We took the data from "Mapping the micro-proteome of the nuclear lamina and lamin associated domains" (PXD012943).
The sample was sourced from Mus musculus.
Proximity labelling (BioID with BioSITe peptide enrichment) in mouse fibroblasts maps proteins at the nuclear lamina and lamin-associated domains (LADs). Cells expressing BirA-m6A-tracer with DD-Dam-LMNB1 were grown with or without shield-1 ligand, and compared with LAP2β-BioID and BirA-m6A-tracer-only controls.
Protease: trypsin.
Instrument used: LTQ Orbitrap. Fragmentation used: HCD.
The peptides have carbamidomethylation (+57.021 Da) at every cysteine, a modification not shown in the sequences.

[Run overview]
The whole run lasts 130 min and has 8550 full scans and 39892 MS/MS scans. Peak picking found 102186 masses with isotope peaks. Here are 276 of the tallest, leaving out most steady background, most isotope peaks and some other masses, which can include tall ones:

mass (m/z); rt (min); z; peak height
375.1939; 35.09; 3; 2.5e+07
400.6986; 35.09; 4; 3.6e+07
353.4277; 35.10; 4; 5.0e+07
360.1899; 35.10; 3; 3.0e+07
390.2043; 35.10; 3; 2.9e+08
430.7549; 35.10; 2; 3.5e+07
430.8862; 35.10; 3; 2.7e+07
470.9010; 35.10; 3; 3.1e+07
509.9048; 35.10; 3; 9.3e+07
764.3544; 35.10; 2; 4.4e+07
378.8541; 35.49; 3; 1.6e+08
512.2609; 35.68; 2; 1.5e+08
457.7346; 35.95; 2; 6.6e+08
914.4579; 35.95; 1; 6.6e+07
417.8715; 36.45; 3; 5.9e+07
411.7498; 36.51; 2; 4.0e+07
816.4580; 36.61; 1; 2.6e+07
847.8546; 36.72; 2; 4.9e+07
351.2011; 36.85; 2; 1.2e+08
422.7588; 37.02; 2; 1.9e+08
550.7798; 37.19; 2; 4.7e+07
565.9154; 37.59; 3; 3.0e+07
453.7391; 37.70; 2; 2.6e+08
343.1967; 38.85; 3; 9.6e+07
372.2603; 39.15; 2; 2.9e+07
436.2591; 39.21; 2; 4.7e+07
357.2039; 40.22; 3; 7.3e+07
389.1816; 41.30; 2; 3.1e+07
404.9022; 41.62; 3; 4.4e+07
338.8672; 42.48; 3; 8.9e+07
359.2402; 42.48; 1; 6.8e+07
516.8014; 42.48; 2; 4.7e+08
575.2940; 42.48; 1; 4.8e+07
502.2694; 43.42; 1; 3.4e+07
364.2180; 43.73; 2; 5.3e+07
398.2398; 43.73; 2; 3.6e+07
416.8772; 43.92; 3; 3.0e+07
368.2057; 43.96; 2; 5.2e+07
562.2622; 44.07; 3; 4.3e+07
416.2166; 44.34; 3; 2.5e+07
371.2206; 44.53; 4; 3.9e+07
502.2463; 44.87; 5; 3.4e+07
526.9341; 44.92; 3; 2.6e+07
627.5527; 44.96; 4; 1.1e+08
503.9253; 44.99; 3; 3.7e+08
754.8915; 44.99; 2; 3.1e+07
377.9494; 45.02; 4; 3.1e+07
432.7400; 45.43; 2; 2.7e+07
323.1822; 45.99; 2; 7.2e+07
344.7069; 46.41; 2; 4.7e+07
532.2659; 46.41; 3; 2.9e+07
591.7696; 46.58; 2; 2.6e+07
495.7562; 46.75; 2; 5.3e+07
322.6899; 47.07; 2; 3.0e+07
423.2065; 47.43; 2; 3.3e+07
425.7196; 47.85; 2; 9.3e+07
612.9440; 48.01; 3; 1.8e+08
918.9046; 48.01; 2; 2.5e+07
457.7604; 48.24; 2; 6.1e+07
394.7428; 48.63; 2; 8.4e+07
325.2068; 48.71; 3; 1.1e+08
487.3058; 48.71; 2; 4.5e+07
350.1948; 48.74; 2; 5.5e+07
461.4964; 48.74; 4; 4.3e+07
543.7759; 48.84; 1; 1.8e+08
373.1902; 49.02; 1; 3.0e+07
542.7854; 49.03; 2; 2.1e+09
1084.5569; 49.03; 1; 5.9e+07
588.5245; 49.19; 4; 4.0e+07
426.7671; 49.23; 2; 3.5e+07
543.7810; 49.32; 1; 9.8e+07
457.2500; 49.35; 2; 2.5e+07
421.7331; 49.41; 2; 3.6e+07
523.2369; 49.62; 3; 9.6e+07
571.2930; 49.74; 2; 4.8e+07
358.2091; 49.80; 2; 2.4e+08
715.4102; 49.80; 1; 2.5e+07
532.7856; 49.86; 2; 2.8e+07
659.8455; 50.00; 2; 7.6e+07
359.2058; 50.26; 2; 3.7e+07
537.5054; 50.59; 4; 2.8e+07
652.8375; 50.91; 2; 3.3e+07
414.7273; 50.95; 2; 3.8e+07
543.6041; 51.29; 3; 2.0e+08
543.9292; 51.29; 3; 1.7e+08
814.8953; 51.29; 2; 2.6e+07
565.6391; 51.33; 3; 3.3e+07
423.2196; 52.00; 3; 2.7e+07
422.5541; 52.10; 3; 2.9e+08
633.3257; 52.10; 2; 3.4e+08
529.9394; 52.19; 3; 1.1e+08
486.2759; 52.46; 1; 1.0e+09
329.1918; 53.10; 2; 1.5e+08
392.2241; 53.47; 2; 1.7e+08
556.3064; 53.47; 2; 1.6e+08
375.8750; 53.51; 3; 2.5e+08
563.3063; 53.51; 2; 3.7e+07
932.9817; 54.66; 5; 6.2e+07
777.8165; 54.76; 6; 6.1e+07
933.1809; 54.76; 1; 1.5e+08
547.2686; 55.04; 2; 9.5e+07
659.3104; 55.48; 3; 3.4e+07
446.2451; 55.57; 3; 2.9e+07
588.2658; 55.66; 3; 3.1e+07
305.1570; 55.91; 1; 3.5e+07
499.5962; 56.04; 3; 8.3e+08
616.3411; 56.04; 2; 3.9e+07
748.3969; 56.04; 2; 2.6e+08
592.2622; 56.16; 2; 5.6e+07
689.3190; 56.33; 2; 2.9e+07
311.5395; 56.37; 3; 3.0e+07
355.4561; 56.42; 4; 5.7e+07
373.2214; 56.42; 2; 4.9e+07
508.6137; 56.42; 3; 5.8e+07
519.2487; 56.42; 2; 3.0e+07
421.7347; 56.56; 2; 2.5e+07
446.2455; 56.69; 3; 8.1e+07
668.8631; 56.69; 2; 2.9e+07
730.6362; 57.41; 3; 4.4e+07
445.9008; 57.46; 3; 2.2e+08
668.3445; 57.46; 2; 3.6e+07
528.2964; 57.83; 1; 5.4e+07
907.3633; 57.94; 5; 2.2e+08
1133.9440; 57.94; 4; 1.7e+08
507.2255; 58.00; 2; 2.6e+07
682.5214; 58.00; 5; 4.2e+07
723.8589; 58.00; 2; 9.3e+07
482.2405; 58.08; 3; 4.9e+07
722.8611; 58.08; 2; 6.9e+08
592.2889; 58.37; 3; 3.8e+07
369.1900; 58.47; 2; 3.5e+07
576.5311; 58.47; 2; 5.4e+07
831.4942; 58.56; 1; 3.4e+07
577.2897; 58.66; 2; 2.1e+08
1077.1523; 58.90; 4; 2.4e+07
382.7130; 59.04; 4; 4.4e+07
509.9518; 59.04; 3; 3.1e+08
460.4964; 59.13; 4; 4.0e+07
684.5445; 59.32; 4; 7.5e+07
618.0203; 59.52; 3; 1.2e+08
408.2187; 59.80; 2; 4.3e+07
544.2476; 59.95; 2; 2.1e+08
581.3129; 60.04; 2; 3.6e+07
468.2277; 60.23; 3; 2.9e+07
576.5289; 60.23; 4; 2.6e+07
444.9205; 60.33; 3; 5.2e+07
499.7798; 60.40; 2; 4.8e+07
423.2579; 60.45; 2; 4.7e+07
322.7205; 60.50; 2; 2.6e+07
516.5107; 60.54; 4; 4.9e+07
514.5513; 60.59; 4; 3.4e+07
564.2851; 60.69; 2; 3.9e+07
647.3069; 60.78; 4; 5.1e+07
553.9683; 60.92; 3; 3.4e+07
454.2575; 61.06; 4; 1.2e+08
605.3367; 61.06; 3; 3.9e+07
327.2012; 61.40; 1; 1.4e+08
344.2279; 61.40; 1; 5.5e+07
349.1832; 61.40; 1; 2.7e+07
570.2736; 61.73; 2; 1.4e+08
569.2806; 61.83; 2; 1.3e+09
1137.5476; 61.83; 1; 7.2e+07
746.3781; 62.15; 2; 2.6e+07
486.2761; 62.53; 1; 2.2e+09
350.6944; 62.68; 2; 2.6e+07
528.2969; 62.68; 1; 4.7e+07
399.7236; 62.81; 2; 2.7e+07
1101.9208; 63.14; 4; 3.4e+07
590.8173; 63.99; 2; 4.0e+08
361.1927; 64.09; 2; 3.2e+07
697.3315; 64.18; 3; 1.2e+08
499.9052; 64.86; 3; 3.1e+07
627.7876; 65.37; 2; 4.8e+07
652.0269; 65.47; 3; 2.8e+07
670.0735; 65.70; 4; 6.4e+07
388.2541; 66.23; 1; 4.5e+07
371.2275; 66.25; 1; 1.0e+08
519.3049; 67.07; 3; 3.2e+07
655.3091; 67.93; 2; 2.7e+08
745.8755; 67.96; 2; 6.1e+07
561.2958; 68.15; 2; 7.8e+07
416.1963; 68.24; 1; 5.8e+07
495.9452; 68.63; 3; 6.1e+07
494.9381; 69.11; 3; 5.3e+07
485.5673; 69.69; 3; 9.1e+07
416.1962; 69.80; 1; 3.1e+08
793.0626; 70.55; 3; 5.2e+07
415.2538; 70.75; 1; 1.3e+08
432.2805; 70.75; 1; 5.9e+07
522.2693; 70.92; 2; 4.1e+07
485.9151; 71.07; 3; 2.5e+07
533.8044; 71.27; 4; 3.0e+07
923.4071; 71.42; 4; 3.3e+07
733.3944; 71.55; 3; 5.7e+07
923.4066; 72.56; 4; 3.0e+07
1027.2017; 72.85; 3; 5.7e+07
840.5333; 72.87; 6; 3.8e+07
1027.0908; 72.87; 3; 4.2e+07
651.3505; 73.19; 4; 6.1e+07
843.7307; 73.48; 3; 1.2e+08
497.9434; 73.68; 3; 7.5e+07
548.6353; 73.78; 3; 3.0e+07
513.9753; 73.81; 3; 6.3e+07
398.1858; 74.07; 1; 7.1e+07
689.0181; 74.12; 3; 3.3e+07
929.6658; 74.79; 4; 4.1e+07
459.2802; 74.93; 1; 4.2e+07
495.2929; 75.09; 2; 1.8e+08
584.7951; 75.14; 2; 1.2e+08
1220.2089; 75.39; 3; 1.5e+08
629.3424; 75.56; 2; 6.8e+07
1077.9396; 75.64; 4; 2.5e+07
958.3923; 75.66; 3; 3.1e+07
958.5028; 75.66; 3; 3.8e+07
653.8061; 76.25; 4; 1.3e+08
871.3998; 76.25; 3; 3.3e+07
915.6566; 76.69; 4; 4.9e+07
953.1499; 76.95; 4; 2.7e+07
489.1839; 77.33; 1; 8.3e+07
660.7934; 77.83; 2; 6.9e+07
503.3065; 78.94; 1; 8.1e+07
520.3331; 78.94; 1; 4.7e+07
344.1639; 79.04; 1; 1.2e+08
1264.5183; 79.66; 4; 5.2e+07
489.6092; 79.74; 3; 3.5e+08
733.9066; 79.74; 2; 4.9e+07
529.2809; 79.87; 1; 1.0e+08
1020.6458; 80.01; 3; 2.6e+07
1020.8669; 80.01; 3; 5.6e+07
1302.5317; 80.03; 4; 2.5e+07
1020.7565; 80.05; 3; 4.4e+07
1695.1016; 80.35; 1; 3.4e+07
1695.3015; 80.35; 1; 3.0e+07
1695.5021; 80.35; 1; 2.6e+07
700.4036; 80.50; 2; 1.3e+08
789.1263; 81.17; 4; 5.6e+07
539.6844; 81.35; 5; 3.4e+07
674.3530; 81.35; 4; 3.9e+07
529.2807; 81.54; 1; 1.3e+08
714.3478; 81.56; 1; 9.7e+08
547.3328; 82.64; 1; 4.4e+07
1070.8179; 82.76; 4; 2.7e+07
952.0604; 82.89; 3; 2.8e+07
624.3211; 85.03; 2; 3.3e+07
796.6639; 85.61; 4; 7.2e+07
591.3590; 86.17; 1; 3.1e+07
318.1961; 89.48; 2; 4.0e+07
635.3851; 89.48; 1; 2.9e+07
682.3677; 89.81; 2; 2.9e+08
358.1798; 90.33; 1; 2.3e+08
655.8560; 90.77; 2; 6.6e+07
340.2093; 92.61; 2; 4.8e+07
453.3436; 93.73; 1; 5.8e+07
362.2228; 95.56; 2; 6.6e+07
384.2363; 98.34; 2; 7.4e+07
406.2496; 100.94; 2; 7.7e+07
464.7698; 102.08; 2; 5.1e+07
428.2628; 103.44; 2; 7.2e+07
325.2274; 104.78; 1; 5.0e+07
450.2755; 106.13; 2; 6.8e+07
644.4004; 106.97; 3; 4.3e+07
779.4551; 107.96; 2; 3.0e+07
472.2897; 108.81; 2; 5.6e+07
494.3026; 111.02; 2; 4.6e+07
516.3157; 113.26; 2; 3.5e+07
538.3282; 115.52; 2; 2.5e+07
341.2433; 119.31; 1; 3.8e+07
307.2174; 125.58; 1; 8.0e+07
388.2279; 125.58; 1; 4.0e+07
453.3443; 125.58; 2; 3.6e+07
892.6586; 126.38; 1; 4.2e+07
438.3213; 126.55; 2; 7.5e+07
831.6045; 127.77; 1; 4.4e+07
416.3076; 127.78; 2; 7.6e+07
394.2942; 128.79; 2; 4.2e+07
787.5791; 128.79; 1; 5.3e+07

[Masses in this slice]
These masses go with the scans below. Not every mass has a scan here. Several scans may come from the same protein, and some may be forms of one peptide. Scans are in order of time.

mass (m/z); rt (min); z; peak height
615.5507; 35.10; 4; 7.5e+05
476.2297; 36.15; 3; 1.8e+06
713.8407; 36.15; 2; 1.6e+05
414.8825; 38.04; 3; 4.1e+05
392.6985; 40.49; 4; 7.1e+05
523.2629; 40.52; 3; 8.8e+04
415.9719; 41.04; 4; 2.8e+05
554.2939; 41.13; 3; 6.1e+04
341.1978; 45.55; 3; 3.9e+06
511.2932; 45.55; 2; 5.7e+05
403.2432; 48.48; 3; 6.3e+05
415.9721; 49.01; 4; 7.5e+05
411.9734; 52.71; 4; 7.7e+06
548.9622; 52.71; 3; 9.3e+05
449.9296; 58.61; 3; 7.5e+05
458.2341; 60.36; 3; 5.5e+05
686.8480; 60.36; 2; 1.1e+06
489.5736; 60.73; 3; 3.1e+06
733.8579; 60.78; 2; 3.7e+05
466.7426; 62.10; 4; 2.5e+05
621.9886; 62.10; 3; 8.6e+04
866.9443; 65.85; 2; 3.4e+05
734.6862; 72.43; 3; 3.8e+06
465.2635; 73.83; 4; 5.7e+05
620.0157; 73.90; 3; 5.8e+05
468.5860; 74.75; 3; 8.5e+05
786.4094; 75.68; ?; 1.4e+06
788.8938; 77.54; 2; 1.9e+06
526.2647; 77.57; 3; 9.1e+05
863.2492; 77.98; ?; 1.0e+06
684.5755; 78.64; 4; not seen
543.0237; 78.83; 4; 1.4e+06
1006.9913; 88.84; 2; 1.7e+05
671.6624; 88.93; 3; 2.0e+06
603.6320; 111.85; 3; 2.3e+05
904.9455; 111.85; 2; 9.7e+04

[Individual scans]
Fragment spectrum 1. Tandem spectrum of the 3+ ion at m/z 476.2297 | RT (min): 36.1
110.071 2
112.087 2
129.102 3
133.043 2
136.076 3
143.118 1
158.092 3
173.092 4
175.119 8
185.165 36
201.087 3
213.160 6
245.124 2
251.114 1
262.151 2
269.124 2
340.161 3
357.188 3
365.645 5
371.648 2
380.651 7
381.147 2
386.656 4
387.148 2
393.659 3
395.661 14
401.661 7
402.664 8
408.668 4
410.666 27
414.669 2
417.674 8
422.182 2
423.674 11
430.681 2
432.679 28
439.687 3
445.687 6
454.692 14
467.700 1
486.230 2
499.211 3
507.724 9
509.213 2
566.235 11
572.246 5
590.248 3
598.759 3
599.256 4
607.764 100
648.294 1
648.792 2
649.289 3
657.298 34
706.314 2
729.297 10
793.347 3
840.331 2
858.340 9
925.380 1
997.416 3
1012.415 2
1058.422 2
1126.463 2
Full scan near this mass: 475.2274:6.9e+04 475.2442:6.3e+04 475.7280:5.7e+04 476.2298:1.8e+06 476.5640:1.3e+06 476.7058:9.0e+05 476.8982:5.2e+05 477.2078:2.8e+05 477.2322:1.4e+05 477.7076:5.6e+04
Match: LVAEREYGSCSR [firm, 99%]
Peaks accounted for:
607.764	y10++
185.165	a2
657.298	y11++
566.235	y5
729.297	y6
507.724	y8++
858.340	y7
175.119	y1
213.160	b2
572.246	y9++
173.092	AE-CO internal
599.256	y10-NH3++
598.759	y10-H2O++
997.416	y8-NH3
158.092	y1-NH3
357.188	AER internal
201.087	AE internal
499.211	y8-NH3++
136.076	Y immonium
509.213	y4
245.124	y2-NH3
840.331	y7-H2O
422.182	y3
112.087	R-NH3 immonium
486.230	AERE internal
133.043	C(cam) immonium
262.151	y2
648.792	y11-NH3++
1126.463	y9-NH3
648.294	y11-H2O++

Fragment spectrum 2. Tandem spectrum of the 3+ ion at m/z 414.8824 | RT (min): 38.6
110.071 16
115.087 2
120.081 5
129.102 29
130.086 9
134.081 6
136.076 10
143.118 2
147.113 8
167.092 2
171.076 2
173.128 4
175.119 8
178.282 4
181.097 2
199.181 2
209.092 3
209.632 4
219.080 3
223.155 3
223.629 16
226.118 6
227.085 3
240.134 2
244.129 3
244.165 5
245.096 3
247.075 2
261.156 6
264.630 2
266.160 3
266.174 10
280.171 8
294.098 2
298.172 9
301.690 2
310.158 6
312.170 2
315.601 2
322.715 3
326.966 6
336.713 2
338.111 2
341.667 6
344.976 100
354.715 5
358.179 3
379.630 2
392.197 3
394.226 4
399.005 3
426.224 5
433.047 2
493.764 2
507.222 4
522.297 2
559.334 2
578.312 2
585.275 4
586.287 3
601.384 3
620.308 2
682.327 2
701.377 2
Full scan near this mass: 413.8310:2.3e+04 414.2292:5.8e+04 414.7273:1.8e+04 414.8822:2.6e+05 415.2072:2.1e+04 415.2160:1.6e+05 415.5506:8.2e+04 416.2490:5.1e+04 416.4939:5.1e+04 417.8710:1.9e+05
Match: HKPM(+15.99)LIDMNK [firm, 99%]
Peaks accounted for:
129.102	y1-H2O
110.071	H immonium
130.086	y1-NH3
147.113	y1
261.156	y2
426.224	b7++
507.222	y4
266.160	b2
244.129	y2-NH3
392.197	y3
559.334	b5-CH4SO
312.170	b5++
620.308	y5

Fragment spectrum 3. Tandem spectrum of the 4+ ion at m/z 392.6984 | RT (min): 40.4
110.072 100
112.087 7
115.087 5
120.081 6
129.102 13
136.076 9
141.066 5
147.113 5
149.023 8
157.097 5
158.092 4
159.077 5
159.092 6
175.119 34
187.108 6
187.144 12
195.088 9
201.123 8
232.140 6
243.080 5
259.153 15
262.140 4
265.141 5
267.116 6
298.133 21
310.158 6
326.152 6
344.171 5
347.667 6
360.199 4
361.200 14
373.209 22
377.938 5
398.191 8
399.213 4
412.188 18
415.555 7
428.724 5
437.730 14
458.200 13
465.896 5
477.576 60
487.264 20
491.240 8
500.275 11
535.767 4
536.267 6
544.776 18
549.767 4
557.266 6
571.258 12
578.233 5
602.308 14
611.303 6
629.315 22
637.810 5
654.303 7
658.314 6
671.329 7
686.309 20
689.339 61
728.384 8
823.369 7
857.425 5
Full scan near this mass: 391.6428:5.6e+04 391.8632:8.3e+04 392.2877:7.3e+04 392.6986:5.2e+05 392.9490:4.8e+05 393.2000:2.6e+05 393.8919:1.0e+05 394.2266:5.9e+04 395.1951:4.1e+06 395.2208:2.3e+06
Match: HGERDVEVERWR [firm, 99%]
Peaks accounted for:
110.072	H immonium
477.576	y11+++
175.119	y1
629.315	y4-NH3
373.209	y5++
298.133	b5++
487.264	y7++
544.776	y8++
412.188	b7++
259.153	y3++
437.730	y6++
361.200	y2
458.200	GERD internal
500.275	y3-NH3
195.088	b2
728.384	y5-NH3
415.555	y9+++
112.087	R-NH3 immonium
823.369	b7
159.092	W immonium
347.667	b6++
536.267	y8-NH3++
344.171	y2-NH3
578.233	b5-NH3
428.724	y6-H2O++
857.425	y6-NH3
535.767	y8-H2O++
158.092	y1-NH3

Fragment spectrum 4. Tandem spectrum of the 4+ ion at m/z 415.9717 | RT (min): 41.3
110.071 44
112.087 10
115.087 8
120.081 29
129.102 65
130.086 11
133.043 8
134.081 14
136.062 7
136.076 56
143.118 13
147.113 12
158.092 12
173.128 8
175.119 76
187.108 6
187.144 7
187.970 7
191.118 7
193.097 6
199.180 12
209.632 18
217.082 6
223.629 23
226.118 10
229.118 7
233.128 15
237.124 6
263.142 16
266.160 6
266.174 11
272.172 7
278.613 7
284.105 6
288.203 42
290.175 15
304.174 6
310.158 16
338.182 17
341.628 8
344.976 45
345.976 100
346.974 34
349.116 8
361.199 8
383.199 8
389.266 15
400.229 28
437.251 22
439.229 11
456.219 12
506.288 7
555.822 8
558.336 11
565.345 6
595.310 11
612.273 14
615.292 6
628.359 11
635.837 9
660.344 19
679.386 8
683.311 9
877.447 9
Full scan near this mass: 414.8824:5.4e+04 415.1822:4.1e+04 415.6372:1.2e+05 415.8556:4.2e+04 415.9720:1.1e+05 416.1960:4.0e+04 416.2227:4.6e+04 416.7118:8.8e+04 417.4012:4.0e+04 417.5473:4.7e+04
Relative to scan 2, the neutral mass is about 418.23 Da heavier. The peaks in common include scan 2's b2. Shifted by that mass: that scan's y1 to 565.345 (y4 here), y2 to 679.386 (y5 here).
Match: HKPMLIDM(+15.99)NKVYR [good, 85%]; alternatively HKPM(+15.99)LIDMNKVYR [speculative, 15%]
Peaks accounted for (best match):
175.119	y1
136.076	Y immonium
110.071	H immonium
437.251	y3
338.182	y2
158.092	y1-NH3
112.087	R-NH3 immonium
877.447	y7-CH4SO
679.386	y5
266.160	b2
565.345	y4
304.174	b5++

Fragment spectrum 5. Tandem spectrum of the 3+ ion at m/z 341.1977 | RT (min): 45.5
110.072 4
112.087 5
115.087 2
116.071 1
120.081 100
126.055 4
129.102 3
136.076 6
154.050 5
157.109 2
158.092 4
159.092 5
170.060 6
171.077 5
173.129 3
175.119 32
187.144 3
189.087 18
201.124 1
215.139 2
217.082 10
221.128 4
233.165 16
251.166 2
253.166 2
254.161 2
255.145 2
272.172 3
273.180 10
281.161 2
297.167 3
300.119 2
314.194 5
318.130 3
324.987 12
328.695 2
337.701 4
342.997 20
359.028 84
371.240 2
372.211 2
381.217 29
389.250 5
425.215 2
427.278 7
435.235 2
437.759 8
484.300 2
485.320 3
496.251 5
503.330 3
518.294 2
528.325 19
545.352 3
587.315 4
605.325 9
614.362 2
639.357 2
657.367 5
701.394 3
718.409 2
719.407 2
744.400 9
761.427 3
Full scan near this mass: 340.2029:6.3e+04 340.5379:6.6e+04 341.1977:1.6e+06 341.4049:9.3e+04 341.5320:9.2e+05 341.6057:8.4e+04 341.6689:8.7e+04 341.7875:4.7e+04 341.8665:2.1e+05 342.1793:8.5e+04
Match: FISETLRR [firm, 99%]
Peaks accounted for:
120.081	F immonium
175.119	y1
381.217	y6++
528.325	y4-NH3
189.087	SE-CO internal
233.165	a2
273.180	y4++
217.082	SE internal
744.400	y6-NH3
437.759	y7++
427.278	y3-NH3
112.087	R-NH3 immonium
314.194	y2-NH3
657.367	y5-NH3
337.701	y5++
158.092	y1-NH3
318.130	SET internal
545.352	y4
761.427	y6
187.144	TL-CO internal
173.129	IS-CO internal
300.119	SET-H2O internal
157.109	y1-H2O
215.139	TL internal
372.211	y6-H2O++
371.240	TLR internal
328.695	y5-H2O++
201.124	IS internal

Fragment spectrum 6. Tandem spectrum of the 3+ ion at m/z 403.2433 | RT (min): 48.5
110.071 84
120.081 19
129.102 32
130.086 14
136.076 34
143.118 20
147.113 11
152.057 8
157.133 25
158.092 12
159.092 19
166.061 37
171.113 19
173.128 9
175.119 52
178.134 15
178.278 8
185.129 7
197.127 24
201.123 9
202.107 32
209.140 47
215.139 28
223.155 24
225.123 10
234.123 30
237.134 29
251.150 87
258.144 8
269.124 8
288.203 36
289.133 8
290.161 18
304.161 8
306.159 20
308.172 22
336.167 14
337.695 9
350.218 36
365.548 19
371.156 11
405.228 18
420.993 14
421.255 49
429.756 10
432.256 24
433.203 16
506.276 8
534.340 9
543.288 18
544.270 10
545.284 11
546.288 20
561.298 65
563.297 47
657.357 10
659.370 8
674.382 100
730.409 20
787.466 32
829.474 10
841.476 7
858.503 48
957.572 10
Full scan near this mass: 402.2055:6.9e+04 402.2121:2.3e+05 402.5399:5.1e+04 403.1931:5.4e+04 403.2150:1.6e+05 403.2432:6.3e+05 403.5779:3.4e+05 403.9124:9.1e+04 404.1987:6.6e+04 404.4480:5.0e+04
Match: LHVAILEREK [firm, 99%]
Peaks accounted for:
674.382	y5
251.150	b2
110.071	H immonium
561.298	y4
421.255	b4
858.503	y7
209.140	HV-CO internal
350.218	b3
787.466	y6
129.102	y1-H2O
237.134	HV internal
157.133	AI-CO internal
223.155	a2
432.256	y3
308.172	HVA internal
143.118	VA-CO internal
365.548	y9+++
171.113	VA internal
543.288	y4-H2O
130.086	y1-NH3
147.113	y1
429.756	y7++
657.357	y5-NH3
544.270	y4-NH3
957.572	y8
337.695	y5++
534.340	b5
258.144	y2-H2O
841.476	y7-NH3
185.129	AI internal

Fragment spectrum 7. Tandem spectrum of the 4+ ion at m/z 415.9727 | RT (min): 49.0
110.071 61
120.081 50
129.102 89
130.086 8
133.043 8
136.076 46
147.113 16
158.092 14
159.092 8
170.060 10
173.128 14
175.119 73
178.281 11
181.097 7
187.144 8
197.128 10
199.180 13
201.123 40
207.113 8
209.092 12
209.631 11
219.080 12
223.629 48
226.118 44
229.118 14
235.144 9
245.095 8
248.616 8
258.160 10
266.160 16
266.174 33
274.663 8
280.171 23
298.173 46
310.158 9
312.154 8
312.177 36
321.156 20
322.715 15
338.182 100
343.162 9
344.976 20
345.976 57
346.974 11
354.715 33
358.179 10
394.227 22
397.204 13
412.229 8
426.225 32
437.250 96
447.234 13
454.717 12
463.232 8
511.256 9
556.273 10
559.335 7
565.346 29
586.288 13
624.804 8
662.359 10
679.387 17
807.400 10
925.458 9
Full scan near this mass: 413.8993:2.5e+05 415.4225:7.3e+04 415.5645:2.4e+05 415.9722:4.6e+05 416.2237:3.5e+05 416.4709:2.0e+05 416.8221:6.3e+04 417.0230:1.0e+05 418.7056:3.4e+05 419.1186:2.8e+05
The same precursor as scan 4, but 8 min later. A modification may sit on another residue here, which would move the fragments between the two sites. The peaks in common include scan 4's b2, y1, y2, y3, y4 and y5.
Match: HKPM(+15.99)LIDMNKVYR [firm, 98%]
Peaks accounted for:
338.182	y2
437.250	y3
175.119	y1
110.071	H immonium
136.076	Y immonium
426.225	b7++
565.346	y4
321.156	y2-NH3
679.387	y5
266.160	b2
158.092	y1-NH3
397.204	y6-NH3++
586.288	PM(+15.99)LID internal
454.717	y7-NH3++
358.179	PM(+15.99)L internal
511.256	y8-NH3++
925.458	y7
274.663	y4-NH3++
463.232	y7++
559.335	b5-CH4SO

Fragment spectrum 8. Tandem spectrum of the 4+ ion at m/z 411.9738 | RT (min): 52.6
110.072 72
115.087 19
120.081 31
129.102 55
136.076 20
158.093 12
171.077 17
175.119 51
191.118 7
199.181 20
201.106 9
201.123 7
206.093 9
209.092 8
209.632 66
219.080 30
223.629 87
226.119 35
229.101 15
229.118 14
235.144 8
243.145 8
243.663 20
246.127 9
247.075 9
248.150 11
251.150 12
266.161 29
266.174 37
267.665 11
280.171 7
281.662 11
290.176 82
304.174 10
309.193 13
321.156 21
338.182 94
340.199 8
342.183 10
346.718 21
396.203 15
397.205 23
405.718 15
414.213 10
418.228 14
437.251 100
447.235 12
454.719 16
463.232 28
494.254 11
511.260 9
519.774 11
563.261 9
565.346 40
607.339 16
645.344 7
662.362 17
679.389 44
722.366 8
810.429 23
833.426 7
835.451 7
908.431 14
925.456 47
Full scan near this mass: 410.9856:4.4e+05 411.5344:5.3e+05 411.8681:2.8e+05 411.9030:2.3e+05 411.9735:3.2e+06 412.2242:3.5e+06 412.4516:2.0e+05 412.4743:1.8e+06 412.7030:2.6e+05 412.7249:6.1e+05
Compared with scan 4, this peptide measures about 15.99 Da lighter. Shared peaks include scan 4's b2, b5++, y1, y2, y3, y4 and y5.
Match: HKPMLIDMNKVYR [firm, 99%]
Peaks accounted for:
437.251	y3
338.182	y2
110.072	H immonium
175.119	y1
925.456	y7
679.389	y5
565.346	y4
219.080	DM-CO internal
266.161	b2
463.232	y7++
397.205	y6-NH3++
810.429	y6
321.156	y2-NH3
136.076	Y immonium
662.362	y5-NH3
607.339	b5
454.719	y7-NH3++
405.718	y6++
229.101	PM internal
908.431	y7-NH3
229.118	ID internal
418.228	b7++
158.093	y1-NH3
519.774	y8++
494.254	b4
248.150	b2-H2O
342.183	PML internal
304.174	b5++
201.106	PM-CO internal
247.075	DM internal
511.260	y8-NH3++
340.199	y5++
243.145	NK internal
645.344	b11-H2O++
835.451	b7
201.123	ID-CO internal

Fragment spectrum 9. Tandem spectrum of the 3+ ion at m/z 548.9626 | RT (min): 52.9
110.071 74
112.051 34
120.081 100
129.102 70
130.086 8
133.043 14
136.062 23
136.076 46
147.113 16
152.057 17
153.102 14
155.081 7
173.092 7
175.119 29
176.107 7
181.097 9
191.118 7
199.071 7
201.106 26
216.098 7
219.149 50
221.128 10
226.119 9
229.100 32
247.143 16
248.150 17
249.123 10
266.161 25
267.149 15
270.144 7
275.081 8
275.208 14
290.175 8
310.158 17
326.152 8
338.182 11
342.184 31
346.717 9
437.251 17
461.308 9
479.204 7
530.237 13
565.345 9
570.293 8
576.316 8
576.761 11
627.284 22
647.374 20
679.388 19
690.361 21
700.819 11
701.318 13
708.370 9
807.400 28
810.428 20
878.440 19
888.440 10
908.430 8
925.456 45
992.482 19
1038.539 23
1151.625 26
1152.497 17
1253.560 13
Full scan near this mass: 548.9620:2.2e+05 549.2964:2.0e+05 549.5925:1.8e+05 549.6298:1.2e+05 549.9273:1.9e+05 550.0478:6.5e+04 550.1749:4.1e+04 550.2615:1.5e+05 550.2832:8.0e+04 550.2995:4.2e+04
The same neutral mass as scan 8, at another charge and at about the same time. The peaks in common include that scan's b2, y1, y2, y3, y4, y5, y6 and y7.
Match: HKPMLIDMNKVYR [firm, 98%]
Peaks accounted for:
110.071	H immonium
136.076	Y immonium
925.456	y7
342.184	PML internal
175.119	y1
1151.625	y9
266.161	b2
1038.539	y8
690.361	y11++
810.428	y6
679.388	y5
437.251	y3
248.150	b2-H2O
338.182	y2
565.345	y4
570.293	PMLID internal
576.316	y9++
908.430	y7-NH3
Probable co-eluting peptide: VFFTCNACGESVKK [z=3] - y1 147.113, b2 247.143, y2 275.208, y4 461.308, y6 647.374, y7 807.400, y8 878.440, y9 992.482, y11 1253.560

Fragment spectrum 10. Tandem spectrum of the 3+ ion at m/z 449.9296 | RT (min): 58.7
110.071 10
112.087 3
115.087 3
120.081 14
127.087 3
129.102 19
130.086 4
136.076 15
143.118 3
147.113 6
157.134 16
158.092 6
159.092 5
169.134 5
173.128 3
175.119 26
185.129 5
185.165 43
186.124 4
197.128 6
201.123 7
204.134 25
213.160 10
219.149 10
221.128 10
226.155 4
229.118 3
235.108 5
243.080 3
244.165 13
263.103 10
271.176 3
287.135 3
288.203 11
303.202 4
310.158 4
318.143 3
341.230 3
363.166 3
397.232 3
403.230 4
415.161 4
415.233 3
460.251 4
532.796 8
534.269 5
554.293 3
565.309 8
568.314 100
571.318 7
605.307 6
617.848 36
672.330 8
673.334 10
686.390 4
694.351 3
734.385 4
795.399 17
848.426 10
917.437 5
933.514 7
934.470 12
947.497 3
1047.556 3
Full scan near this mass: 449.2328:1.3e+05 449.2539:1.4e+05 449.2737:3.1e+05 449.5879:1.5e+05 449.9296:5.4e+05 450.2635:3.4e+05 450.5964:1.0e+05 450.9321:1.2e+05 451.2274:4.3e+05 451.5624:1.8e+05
Match: LVAIRTEYNLR [firm, 99%]
Peaks accounted for:
568.314	y9++
185.165	a2
617.848	y10++
175.119	y1
795.399	y6
157.134	AI-CO internal
136.076	Y immonium
934.470	y7-NH3
288.203	y2
213.160	b2
565.309	y4
532.796	y8++
158.092	y1-NH3
185.129	AI internal
694.351	y5
1047.556	y8-NH3
112.087	R-NH3 immonium
271.176	y2-NH3
341.230	AIR internal

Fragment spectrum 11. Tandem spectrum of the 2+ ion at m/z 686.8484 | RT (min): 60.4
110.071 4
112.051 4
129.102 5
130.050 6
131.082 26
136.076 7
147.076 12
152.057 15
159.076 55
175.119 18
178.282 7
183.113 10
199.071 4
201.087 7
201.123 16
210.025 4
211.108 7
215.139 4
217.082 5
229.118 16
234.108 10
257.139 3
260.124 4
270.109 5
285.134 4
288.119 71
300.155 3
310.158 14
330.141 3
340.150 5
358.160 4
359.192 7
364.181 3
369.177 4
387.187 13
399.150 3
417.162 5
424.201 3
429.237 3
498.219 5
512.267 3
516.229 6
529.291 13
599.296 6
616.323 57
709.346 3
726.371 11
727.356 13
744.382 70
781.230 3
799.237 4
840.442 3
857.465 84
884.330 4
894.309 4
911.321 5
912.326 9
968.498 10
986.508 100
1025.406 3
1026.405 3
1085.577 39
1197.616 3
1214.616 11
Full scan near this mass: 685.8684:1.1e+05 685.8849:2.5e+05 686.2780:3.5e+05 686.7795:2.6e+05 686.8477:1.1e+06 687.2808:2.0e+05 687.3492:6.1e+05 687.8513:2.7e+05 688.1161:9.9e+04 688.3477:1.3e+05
Match: SAEVELQSK(+226.08)R [good, 90%]
Peaks accounted for:
986.508	y6
857.465	y5
288.119	b3
744.382	y4
616.323	y3
159.076	b2
1085.577	y7
131.082	a2
175.119	y1
229.118	EV internal
201.123	EV-CO internal
727.356	y4-NH3
387.187	b4
529.291	y2
1214.616	y8
726.371	y4-H2O
968.498	y6-H2O
201.087	AE internal
359.192	a4
211.108	EV-H2O internal
516.229	b5
599.296	y3-NH3
270.109	b3-H2O
498.219	b5-H2O
340.150	EVE-H2O internal
260.124	a3
369.177	b4-H2O
358.160	EVE internal
840.442	y5-NH3
512.267	y2-NH3
300.155	AEV internal
429.237	y5++

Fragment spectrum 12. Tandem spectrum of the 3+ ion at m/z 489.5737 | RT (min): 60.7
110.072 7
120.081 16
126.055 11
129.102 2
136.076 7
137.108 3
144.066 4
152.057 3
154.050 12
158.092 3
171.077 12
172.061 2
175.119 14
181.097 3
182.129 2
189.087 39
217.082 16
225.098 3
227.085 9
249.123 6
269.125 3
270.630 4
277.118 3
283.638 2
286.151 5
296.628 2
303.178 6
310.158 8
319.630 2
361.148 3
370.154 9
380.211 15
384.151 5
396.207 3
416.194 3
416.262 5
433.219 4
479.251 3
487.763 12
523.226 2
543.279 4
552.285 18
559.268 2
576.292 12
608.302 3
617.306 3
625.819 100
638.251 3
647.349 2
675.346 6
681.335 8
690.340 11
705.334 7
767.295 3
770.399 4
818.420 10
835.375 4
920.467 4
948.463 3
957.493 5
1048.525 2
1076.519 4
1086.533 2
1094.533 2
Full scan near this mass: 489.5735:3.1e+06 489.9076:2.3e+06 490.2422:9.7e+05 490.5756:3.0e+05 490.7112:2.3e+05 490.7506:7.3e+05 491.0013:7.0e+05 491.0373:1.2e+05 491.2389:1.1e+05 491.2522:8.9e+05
Match: SEFERLECLQR [firm, 99%]
Peaks accounted for:
625.819	y9++
189.087	a2
552.285	y8++
217.082	b2
120.081	F immonium
175.119	y1
487.763	y7++
576.292	y4
690.340	y10++
818.420	y6
681.335	y10-H2O++
705.334	y5
249.123	EF-CO internal
303.178	y2
416.262	y3
286.151	y2-NH3
957.493	y7-NH3
433.219	FER internal
543.279	y8-H2O++
277.118	EF internal
617.306	y9-NH3++
479.251	y7-NH3++
158.092	y1-NH3
1086.533	y8-NH3
559.268	y4-NH3

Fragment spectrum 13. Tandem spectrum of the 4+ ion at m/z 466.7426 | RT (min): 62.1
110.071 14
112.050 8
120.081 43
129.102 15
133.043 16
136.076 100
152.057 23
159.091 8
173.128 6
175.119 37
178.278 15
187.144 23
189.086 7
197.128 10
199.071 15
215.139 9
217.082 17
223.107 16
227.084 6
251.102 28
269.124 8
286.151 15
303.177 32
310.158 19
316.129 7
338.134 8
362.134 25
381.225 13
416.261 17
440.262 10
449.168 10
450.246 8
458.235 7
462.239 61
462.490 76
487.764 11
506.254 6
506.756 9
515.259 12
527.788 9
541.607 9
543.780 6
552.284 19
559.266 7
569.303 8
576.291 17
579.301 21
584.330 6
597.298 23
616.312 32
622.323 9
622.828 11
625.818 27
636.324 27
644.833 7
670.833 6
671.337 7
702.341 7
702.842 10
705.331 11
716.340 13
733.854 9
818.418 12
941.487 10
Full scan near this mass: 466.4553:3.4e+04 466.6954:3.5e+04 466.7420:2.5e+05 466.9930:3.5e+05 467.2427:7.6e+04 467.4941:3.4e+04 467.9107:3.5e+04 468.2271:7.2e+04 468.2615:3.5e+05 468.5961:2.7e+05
Compared with scan 12, this peptide measures about 397.24 Da heavier. Recurring here: that scan's y2, y3, y4, y5, y6, y7++, y8++ and y9++.
Match: QLRSEFERLECLQR [firm, 99%]
Peaks accounted for:
462.490	parent-NH3++++
462.239	parent-H2O++++
120.081	F immonium
175.119	y1
303.177	y2
625.818	y9++
636.324	b10-NH3++
597.298	b5-NH3
579.301	y13+++
552.284	y8++
416.261	y3
217.082	SE internal
576.291	y4
133.043	C(cam) immonium
286.151	y2-NH3
199.071	SE-H2O internal
381.225	b3-NH3
716.340	b11-NH3++
515.259	b8-NH3++
818.418	y6
487.764	y7++
705.331	y5
541.607	y12+++
733.854	y11++
559.266	y4-NH3
644.833	b10++
189.086	SE-CO internal

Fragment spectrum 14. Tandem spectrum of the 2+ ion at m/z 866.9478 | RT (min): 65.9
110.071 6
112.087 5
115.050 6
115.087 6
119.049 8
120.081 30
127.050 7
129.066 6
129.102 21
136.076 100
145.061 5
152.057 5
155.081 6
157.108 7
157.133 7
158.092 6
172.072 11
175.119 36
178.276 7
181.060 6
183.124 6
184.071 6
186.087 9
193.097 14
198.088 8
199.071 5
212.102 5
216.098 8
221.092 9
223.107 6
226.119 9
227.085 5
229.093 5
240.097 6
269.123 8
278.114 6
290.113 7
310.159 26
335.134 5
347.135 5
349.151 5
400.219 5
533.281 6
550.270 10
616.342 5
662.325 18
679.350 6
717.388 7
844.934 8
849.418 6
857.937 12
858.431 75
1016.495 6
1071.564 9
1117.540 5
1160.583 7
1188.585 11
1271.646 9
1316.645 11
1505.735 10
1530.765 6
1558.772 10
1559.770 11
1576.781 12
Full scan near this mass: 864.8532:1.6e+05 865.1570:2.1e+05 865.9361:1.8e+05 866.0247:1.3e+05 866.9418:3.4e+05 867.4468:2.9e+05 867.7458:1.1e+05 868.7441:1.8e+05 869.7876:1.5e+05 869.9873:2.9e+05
Match: RASFAEK(+226.08)TAQLER [good, 90%]
Peaks accounted for:
858.431	parent-NH3++
175.119	y1
120.081	F immonium
662.325	b6
857.937	parent-H2O++
1576.781	y12
1316.645	b10
1559.770	y12-NH3
1188.585	b9
1505.735	y11
550.270	b8-H2O++
1558.772	b12
1271.646	y9
1071.564	y7
717.388	y6
1160.583	a9
157.108	y1-H2O
533.281	b5
1016.495	b7
1530.765	a12
158.092	y1-NH3
1117.540	b8
400.219	y3-NH3
112.087	R-NH3 immonium
616.342	y5

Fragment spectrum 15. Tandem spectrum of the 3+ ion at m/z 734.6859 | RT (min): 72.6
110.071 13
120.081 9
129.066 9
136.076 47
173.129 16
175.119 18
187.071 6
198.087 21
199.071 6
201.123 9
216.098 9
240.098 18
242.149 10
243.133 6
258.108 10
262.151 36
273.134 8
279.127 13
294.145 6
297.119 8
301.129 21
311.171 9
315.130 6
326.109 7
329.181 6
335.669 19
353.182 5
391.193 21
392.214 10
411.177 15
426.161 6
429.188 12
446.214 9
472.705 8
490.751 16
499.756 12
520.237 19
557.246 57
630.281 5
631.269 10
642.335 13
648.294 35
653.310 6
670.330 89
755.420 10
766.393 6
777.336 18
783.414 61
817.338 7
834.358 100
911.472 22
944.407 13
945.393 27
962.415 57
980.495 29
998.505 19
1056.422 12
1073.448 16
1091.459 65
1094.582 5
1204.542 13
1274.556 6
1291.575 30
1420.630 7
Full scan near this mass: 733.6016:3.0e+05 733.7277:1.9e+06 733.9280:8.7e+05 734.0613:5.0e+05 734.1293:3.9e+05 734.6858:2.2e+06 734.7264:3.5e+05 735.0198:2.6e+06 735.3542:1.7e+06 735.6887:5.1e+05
Match: HYQQLLQSLEQGEQEESR [firm, 99%]
Peaks accounted for:
834.358	y7
670.330	b5
1091.459	y9
783.414	b6
557.246	b4
962.415	y8
136.076	Y immonium
262.151	y2
648.294	y5
1291.575	y11
980.495	b8-H2O
945.393	y8-NH3
911.472	b7
391.193	y3
301.129	b2
198.087	QS-H2O internal
335.669	b5++
998.505	b8
520.237	y4
240.098	EQ-H2O internal
777.336	y6
175.119	y1
490.751	b8-H2O++
1073.448	y9-H2O
173.129	SL-CO internal
411.177	b3-H2O
944.407	y8-H2O
110.071	H immonium
1204.542	y10
642.335	a5
279.127	b4++
499.756	b8++
429.188	b3
631.269	y5-NH3
258.108	EQ internal
392.214	b6++
755.420	a6
242.149	QL internal
311.171	LQS-H2O internal
201.123	SL internal
216.098	QS internal
297.119	EQG-H2O internal
472.705	y8-H2O++
273.134	a2
817.338	y7-NH3
315.130	EQG internal
653.310	b5-NH3
329.181	LQS internal
187.071	GE internal
1274.556	y11-NH3
766.393	b6-NH3
243.133	LE internal
630.281	y5-H2O

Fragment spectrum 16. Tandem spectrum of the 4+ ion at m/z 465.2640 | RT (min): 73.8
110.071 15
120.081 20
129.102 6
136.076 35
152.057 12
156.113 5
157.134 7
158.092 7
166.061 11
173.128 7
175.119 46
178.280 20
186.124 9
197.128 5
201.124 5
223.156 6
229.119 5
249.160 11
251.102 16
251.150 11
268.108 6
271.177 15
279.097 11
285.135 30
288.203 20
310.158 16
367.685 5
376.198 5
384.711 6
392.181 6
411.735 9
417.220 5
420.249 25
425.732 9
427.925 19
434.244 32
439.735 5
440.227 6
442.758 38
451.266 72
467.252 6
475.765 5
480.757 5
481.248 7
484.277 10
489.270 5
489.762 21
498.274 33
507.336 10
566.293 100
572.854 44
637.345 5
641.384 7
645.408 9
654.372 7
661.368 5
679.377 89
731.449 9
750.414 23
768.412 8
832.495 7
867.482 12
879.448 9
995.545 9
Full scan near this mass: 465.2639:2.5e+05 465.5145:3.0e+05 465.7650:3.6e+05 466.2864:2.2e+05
Match: FHKLQNVQIALDYLR [firm, 99%]
Peaks accounted for:
566.293	y4
679.377	y5
451.266	y3
175.119	y1
136.076	Y immonium
498.274	b8++
434.244	b7++
285.135	b2
750.414	y6
489.762	b8-NH3++
120.081	F immonium
288.203	y2
251.102	DY-CO internal
271.177	y2-NH3
110.071	H immonium
867.482	b7
279.097	DY internal
425.732	b7-NH3++
995.545	b8
768.412	b6
654.372	b5
158.092	y1-NH3
392.181	LDY internal
384.711	b6++
201.124	LD-CO internal
489.270	b8-H2O++
661.368	y5-H2O
376.198	b6-NH3++
637.345	b5-NH3
229.119	LD internal

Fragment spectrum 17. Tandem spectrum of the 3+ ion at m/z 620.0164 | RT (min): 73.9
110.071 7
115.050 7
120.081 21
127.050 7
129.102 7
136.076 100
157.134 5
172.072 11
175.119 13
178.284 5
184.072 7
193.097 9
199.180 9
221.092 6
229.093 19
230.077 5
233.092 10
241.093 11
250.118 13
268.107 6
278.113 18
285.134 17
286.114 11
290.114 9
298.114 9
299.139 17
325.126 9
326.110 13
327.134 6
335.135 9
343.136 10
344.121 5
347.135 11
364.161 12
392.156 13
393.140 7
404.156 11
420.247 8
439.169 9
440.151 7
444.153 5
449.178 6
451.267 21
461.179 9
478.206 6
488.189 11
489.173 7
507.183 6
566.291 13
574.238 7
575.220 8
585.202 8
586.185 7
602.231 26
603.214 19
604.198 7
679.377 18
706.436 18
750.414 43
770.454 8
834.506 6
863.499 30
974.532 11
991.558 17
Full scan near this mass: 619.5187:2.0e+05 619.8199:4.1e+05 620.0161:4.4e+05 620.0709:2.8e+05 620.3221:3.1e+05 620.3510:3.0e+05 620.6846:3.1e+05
Same neutral mass as scan 16, in a different charge state and at about the same time. Recurring here: scan 16's b2, y1, y3, y4, y5 and y6.
Match: FHKLQNVQIALDYLR [firm, 99%]
Peaks accounted for:
136.076	Y immonium
750.414	y6
863.499	y7
451.267	y3
120.081	F immonium
679.377	y5
285.134	b2
991.558	y8
175.119	y1
566.291	y4
974.532	y8-NH3
110.071	H immonium

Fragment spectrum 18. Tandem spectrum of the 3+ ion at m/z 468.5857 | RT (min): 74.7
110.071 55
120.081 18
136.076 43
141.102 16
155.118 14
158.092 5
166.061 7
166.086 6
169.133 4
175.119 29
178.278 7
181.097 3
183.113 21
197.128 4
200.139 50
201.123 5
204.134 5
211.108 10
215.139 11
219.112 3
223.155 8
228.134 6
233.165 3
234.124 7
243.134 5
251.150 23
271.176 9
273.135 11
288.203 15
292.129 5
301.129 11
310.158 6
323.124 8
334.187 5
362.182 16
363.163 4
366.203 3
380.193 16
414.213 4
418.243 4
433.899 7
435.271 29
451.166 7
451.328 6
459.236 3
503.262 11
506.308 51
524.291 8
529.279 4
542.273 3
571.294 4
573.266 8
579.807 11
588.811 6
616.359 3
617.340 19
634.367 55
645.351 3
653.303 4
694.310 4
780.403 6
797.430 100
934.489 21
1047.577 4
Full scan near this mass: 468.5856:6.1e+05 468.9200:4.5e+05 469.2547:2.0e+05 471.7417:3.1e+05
Match: NLELHYQAFLR [firm, 99%]
Peaks accounted for:
797.430	y6
110.071	H immonium
634.367	y5
506.308	y4
200.139	a2
136.076	Y immonium
435.271	y3
175.119	y1
251.150	LH internal
934.489	y7
617.340	y5-NH3
120.081	F immonium
362.182	ELH-H2O internal
380.193	ELH internal
288.203	y2
215.139	LE-CO internal
579.807	y9-H2O++
301.129	HY internal
273.135	HY-CO internal
211.108	b2-NH3
271.176	y2-NH3
223.155	LH-CO internal
524.291	y8++
780.403	y6-NH3
588.811	y9++
228.134	b2
292.129	YQ internal
158.092	y1-NH3
243.134	LE internal
414.213	LHY internal
418.243	y3-NH3
1047.577	y8
219.112	AF internal
459.236	y7-NH3++
542.273	LHYQ internal
645.351	y10++

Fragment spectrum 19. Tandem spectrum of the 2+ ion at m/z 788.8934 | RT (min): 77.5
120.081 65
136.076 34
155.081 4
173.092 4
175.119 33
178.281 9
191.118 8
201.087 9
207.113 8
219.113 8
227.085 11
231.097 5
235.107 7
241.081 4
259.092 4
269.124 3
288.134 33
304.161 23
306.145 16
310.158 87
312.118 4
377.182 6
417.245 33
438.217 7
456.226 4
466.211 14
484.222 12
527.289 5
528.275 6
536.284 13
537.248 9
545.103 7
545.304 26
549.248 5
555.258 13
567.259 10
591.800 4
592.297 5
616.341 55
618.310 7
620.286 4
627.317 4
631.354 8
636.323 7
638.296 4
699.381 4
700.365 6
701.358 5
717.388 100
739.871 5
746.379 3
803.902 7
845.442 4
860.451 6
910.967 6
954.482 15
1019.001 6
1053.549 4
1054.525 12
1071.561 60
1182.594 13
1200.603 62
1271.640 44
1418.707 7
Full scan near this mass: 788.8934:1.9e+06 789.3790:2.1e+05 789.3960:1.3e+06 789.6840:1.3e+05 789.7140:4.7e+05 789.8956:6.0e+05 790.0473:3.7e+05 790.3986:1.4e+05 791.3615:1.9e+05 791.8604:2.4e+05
Compared with scan 14, this peptide measures about 156.11 Da lighter. Shared peaks include scan 14's y1, y5, y6, y7 and y9. Shifted by that mass: that scan's b5 to 377.182 (b4 here).
Match: ASFAEK(+226.08)TAQLER [good, 90%]
Peaks accounted for:
717.388	y6
120.081	F immonium
1200.603	y8
1071.561	y7
616.341	y5
1271.640	y9
288.134	b3-H2O
175.119	y1
417.245	y3
545.304	y4
304.161	y2
306.145	b3
466.211	EK(+226.08)-H2O internal
555.258	AEK(+226.08) internal
536.284	y7++
1182.594	y8-H2O
1054.525	y7-NH3
484.222	EK(+226.08) internal
537.248	AEK(+226.08)-H2O internal
201.087	AE internal
219.113	FA internal
207.113	SF-CO internal
191.118	FA-CO internal
235.107	SF internal
636.323	y9++
1418.707	y10
438.217	K(+226.08)T-H2O internal
377.182	b4
528.275	y4-NH3
700.365	y6-NH3
592.297	y8-NH3++
527.289	y4-H2O
173.092	TA internal
155.081	TA-H2O internal
699.381	y6-H2O
1053.549	y7-H2O
456.226	K(+226.08)T internal
591.800	y8-H2O++
627.317	y9-H2O++

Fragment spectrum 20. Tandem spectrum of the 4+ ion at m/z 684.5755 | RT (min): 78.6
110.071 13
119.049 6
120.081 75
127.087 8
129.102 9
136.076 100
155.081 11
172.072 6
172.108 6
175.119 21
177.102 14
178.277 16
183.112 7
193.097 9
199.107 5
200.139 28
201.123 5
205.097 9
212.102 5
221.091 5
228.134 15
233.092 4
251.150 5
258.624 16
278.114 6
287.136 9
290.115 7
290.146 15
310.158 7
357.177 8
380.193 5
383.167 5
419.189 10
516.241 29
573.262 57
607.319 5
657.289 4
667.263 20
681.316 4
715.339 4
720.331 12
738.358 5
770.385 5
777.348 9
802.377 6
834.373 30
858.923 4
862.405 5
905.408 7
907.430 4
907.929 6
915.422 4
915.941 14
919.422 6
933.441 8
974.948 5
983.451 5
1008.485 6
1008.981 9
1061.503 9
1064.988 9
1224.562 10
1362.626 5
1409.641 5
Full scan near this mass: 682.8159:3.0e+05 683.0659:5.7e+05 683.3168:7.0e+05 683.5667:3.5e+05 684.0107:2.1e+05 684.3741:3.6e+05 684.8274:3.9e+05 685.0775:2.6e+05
Match: NLELHYQAFLRDSQDAGGFGPEDR [firm, 99%]
Peaks accounted for:
136.076	Y immonium
120.081	F immonium
573.262	y5
834.373	y8
516.241	y4
200.139	a2
175.119	y1
667.263	y13-NH3++
258.624	y4++
290.146	y2
228.134	b2
915.941	b15++
177.102	GF-CO internal
110.071	H immonium
720.331	y6
155.081	GP internal
419.189	y3
777.348	y7
1008.981	b18++ iso1
287.136	y5++
1064.988	y19++
205.097	GF internal
357.177	b3
127.087	GP-CO internal
905.408	y9
1008.485	b18++
919.422	y17++
907.929	b15-NH3++ iso1
607.319	b5
380.193	ELH internal
983.451	y18++
770.385	b6
974.948	y18-NH3++
251.150	LH internal
907.430	b15-NH3++

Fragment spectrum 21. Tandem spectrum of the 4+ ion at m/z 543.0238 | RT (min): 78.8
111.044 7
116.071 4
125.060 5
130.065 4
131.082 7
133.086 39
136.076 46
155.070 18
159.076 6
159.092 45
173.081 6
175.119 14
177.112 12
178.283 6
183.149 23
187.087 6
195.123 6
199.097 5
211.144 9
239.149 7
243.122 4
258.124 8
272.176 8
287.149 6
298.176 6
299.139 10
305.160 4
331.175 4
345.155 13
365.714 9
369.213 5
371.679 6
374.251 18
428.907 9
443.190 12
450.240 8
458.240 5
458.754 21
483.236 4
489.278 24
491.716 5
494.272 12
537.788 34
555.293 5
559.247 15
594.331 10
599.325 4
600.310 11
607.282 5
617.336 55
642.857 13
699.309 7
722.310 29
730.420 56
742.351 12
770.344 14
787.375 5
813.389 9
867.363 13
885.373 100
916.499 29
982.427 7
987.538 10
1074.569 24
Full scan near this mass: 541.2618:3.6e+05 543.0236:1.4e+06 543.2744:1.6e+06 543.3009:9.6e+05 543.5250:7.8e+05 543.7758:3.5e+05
Match: YYRESADPLSAWLQDAKR [firm, 99%]
Peaks accounted for:
885.373	b7
730.420	y6
617.336	y5
136.076	Y immonium
159.092	W immonium
537.788	y9++
916.499	y7
489.278	y4
1074.569	y9
183.149	PL-CO internal
458.754	y7++
374.251	y3
770.344	b6
175.119	y1
867.363	b7-H2O
345.155	SAW internal
642.857	y11++
443.190	b7++
494.272	y8++
742.351	a6
600.310	y5-NH3
594.331	y10++
987.538	y8
299.139	a2
211.144	PL internal
428.907	y11+++
365.714	y6++
258.124	AW internal
450.240	y7-NH3++
982.427	b8
699.309	b5
131.082	SA-CO internal
298.176	PLS internal
159.076	SA internal
369.213	PLSA internal
458.240	LSAW internal
555.293	PLSAW internal
491.716	b8++
599.325	y5-H2O
483.236	b3

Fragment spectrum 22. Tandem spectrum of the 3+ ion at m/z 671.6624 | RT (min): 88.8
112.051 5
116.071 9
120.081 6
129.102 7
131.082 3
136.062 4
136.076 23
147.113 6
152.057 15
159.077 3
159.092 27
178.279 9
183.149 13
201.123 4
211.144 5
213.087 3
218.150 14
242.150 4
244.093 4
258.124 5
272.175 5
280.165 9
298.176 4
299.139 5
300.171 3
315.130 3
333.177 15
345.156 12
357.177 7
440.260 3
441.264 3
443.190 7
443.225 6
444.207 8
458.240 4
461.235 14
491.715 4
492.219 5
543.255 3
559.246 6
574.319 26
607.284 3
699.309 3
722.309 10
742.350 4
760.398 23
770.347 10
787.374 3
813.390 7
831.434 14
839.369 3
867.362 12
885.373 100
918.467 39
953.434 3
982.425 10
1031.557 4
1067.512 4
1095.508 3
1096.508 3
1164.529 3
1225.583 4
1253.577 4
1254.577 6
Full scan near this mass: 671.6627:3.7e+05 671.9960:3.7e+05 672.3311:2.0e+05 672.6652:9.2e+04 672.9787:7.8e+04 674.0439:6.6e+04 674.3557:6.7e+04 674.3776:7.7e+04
Against scan 21, this peptide measures about 156.10 Da lighter. Recurring here: that scan's b5, b6, b7, b7++, b8 and b8++. Shifted by that mass: that scan's y3 to 218.150 (y2 here), y4 to 333.177 (y3 here), y5 to 461.235 (y4 here), y6 to 574.319 (y5 here), y7 to 760.398 (y6 here).
Match: YYRESADPLSAWLQDAK [firm, 99%]
Peaks accounted for:
885.373	b7
918.467	y8
159.092	W immonium
574.319	y5
760.398	y6
136.076	Y immonium
333.177	y3
461.235	y4
831.434	y7
218.150	y2
183.149	PL-CO internal
867.362	b7-H2O
345.156	SAW internal
982.425	b8
770.347	b6
280.165	PLS-H2O internal
444.207	y4-NH3
129.102	y1-H2O
443.190	b7++
357.177	LQD internal
147.113	y1
443.225	y4-H2O
1254.577	b11 iso1
299.139	a2
272.175	WL-CO internal
211.144	PL internal
492.219	b8++ iso1
258.124	AW internal
1253.577	b11
242.150	LQ internal
1067.512	a9
244.093	QD internal
491.715	b8++
298.176	PLS internal
742.350	a6
1031.557	y9
458.240	LSAW internal
1225.583	a11
201.123	y2-NH3
159.077	SA internal
1096.508	b9 iso1
300.171	WL internal
315.130	QDA internal
1164.529	b10-H2O
699.309	b5
1095.508	b9
543.255	WLQD internal
131.082	SA-CO internal
213.087	DP internal

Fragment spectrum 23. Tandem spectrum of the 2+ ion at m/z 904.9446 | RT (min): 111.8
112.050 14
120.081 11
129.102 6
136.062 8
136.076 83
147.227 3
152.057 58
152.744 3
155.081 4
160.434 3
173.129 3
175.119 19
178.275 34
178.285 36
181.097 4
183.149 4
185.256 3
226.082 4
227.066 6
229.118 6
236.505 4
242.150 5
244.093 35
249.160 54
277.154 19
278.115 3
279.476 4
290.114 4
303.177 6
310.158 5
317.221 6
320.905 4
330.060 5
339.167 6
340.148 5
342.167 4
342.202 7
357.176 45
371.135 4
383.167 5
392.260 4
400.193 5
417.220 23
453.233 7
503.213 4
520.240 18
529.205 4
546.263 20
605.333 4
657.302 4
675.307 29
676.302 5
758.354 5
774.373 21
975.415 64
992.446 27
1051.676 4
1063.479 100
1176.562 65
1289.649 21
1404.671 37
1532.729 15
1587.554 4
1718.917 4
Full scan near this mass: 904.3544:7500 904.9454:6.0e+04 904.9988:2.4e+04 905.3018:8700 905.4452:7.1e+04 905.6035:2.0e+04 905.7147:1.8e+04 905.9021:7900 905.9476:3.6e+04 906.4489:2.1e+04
Match: YLQDLLAW(+31.99)VEENQR [good, 90%]
Peaks accounted for:
1063.479	y8
136.076	Y immonium
1176.562	y9
975.415	y7-NH3
249.160	a2
357.176	LQD internal
1404.671	y11
244.093	QD internal
675.307	y5
992.446	y7
417.220	y3
1289.649	y10
774.373	y6
546.263	y4
277.154	b2
175.119	y1
520.240	b4
1532.729	y12
342.202	DLL internal
229.118	DL internal
303.177	y2
400.193	y3-NH3
758.354	y12-NH3++
242.150	LQ internal
290.114	AW(+31.99) internal
503.213	b4-NH3

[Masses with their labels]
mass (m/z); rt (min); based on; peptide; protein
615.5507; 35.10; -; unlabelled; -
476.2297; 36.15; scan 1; LVAEREYGSCSR; Plec
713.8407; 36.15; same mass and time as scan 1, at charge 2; LVAEREYGSCSR; Plec
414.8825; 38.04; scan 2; HKPM(+15.99)LIDMNK; Plec
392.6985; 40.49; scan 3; HGERDVEVERWR; Plec
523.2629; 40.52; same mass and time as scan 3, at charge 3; HGERDVEVERWR; Plec
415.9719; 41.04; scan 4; HKPMLIDM(+15.99)NKVYR (site uncertain); Plec
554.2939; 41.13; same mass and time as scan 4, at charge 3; HKPMLIDM(+15.99)NKVYR (site uncertain); Plec
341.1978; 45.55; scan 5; FISETLRR; Plec
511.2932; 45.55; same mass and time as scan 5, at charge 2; FISETLRR; Plec
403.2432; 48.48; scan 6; LHVAILEREK; Plec
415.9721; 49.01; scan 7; HKPM(+15.99)LIDMNKVYR; Plec
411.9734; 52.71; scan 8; HKPMLIDMNKVYR; Plec
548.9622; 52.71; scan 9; HKPMLIDMNKVYR; Plec
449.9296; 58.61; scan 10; LVAIRTEYNLR; Plec
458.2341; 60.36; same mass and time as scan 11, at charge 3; SAEVELQSK(+226.08)R; Plec
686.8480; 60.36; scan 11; SAEVELQSK(+226.08)R; Plec
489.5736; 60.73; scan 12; SEFERLECLQR; Plec
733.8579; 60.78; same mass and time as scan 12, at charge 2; SEFERLECLQR; Plec
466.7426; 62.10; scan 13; QLRSEFERLECLQR; Plec
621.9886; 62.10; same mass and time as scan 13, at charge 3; QLRSEFERLECLQR; Plec
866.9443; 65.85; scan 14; RASFAEK(+226.08)TAQLER; Plec
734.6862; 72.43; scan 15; HYQQLLQSLEQGEQEESR; Plec
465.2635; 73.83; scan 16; FHKLQNVQIALDYLR; Plec
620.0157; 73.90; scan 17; FHKLQNVQIALDYLR; Plec
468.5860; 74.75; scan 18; NLELHYQAFLR; Plec
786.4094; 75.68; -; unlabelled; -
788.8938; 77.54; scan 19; ASFAEK(+226.08)TAQLER; Plec
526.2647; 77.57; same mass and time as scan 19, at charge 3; ASFAEK(+226.08)TAQLER; Plec
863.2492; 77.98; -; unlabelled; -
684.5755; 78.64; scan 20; NLELHYQAFLRDSQDAGGFGPEDR; Plec
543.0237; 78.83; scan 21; YYRESADPLSAWLQDAKR; Plec
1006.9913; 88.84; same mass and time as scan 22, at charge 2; YYRESADPLSAWLQDAK; Plec
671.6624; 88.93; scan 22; YYRESADPLSAWLQDAK; Plec
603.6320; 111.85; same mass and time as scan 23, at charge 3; YLQDLLAW(+31.99)VEENQR; Plec
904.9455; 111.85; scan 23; YLQDLLAW(+31.99)VEENQR; Plec

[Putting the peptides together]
- Scans 1, 2, 3, 4, 5, 6, 7, 8, 9, 10, 11, 12, 13, 14, 15, 16, 17, 18, 19, 20, 21, 22 and 23: 19 peptides of Plectin (Plec, Q9QXS1). These scans cover residues 245-259, 348-360, 521-544, 629-639, 669-682, 1073-1126, 1312-1323, 1356-1373, 1481-1488 and 1718-1739 of its 4691 residues.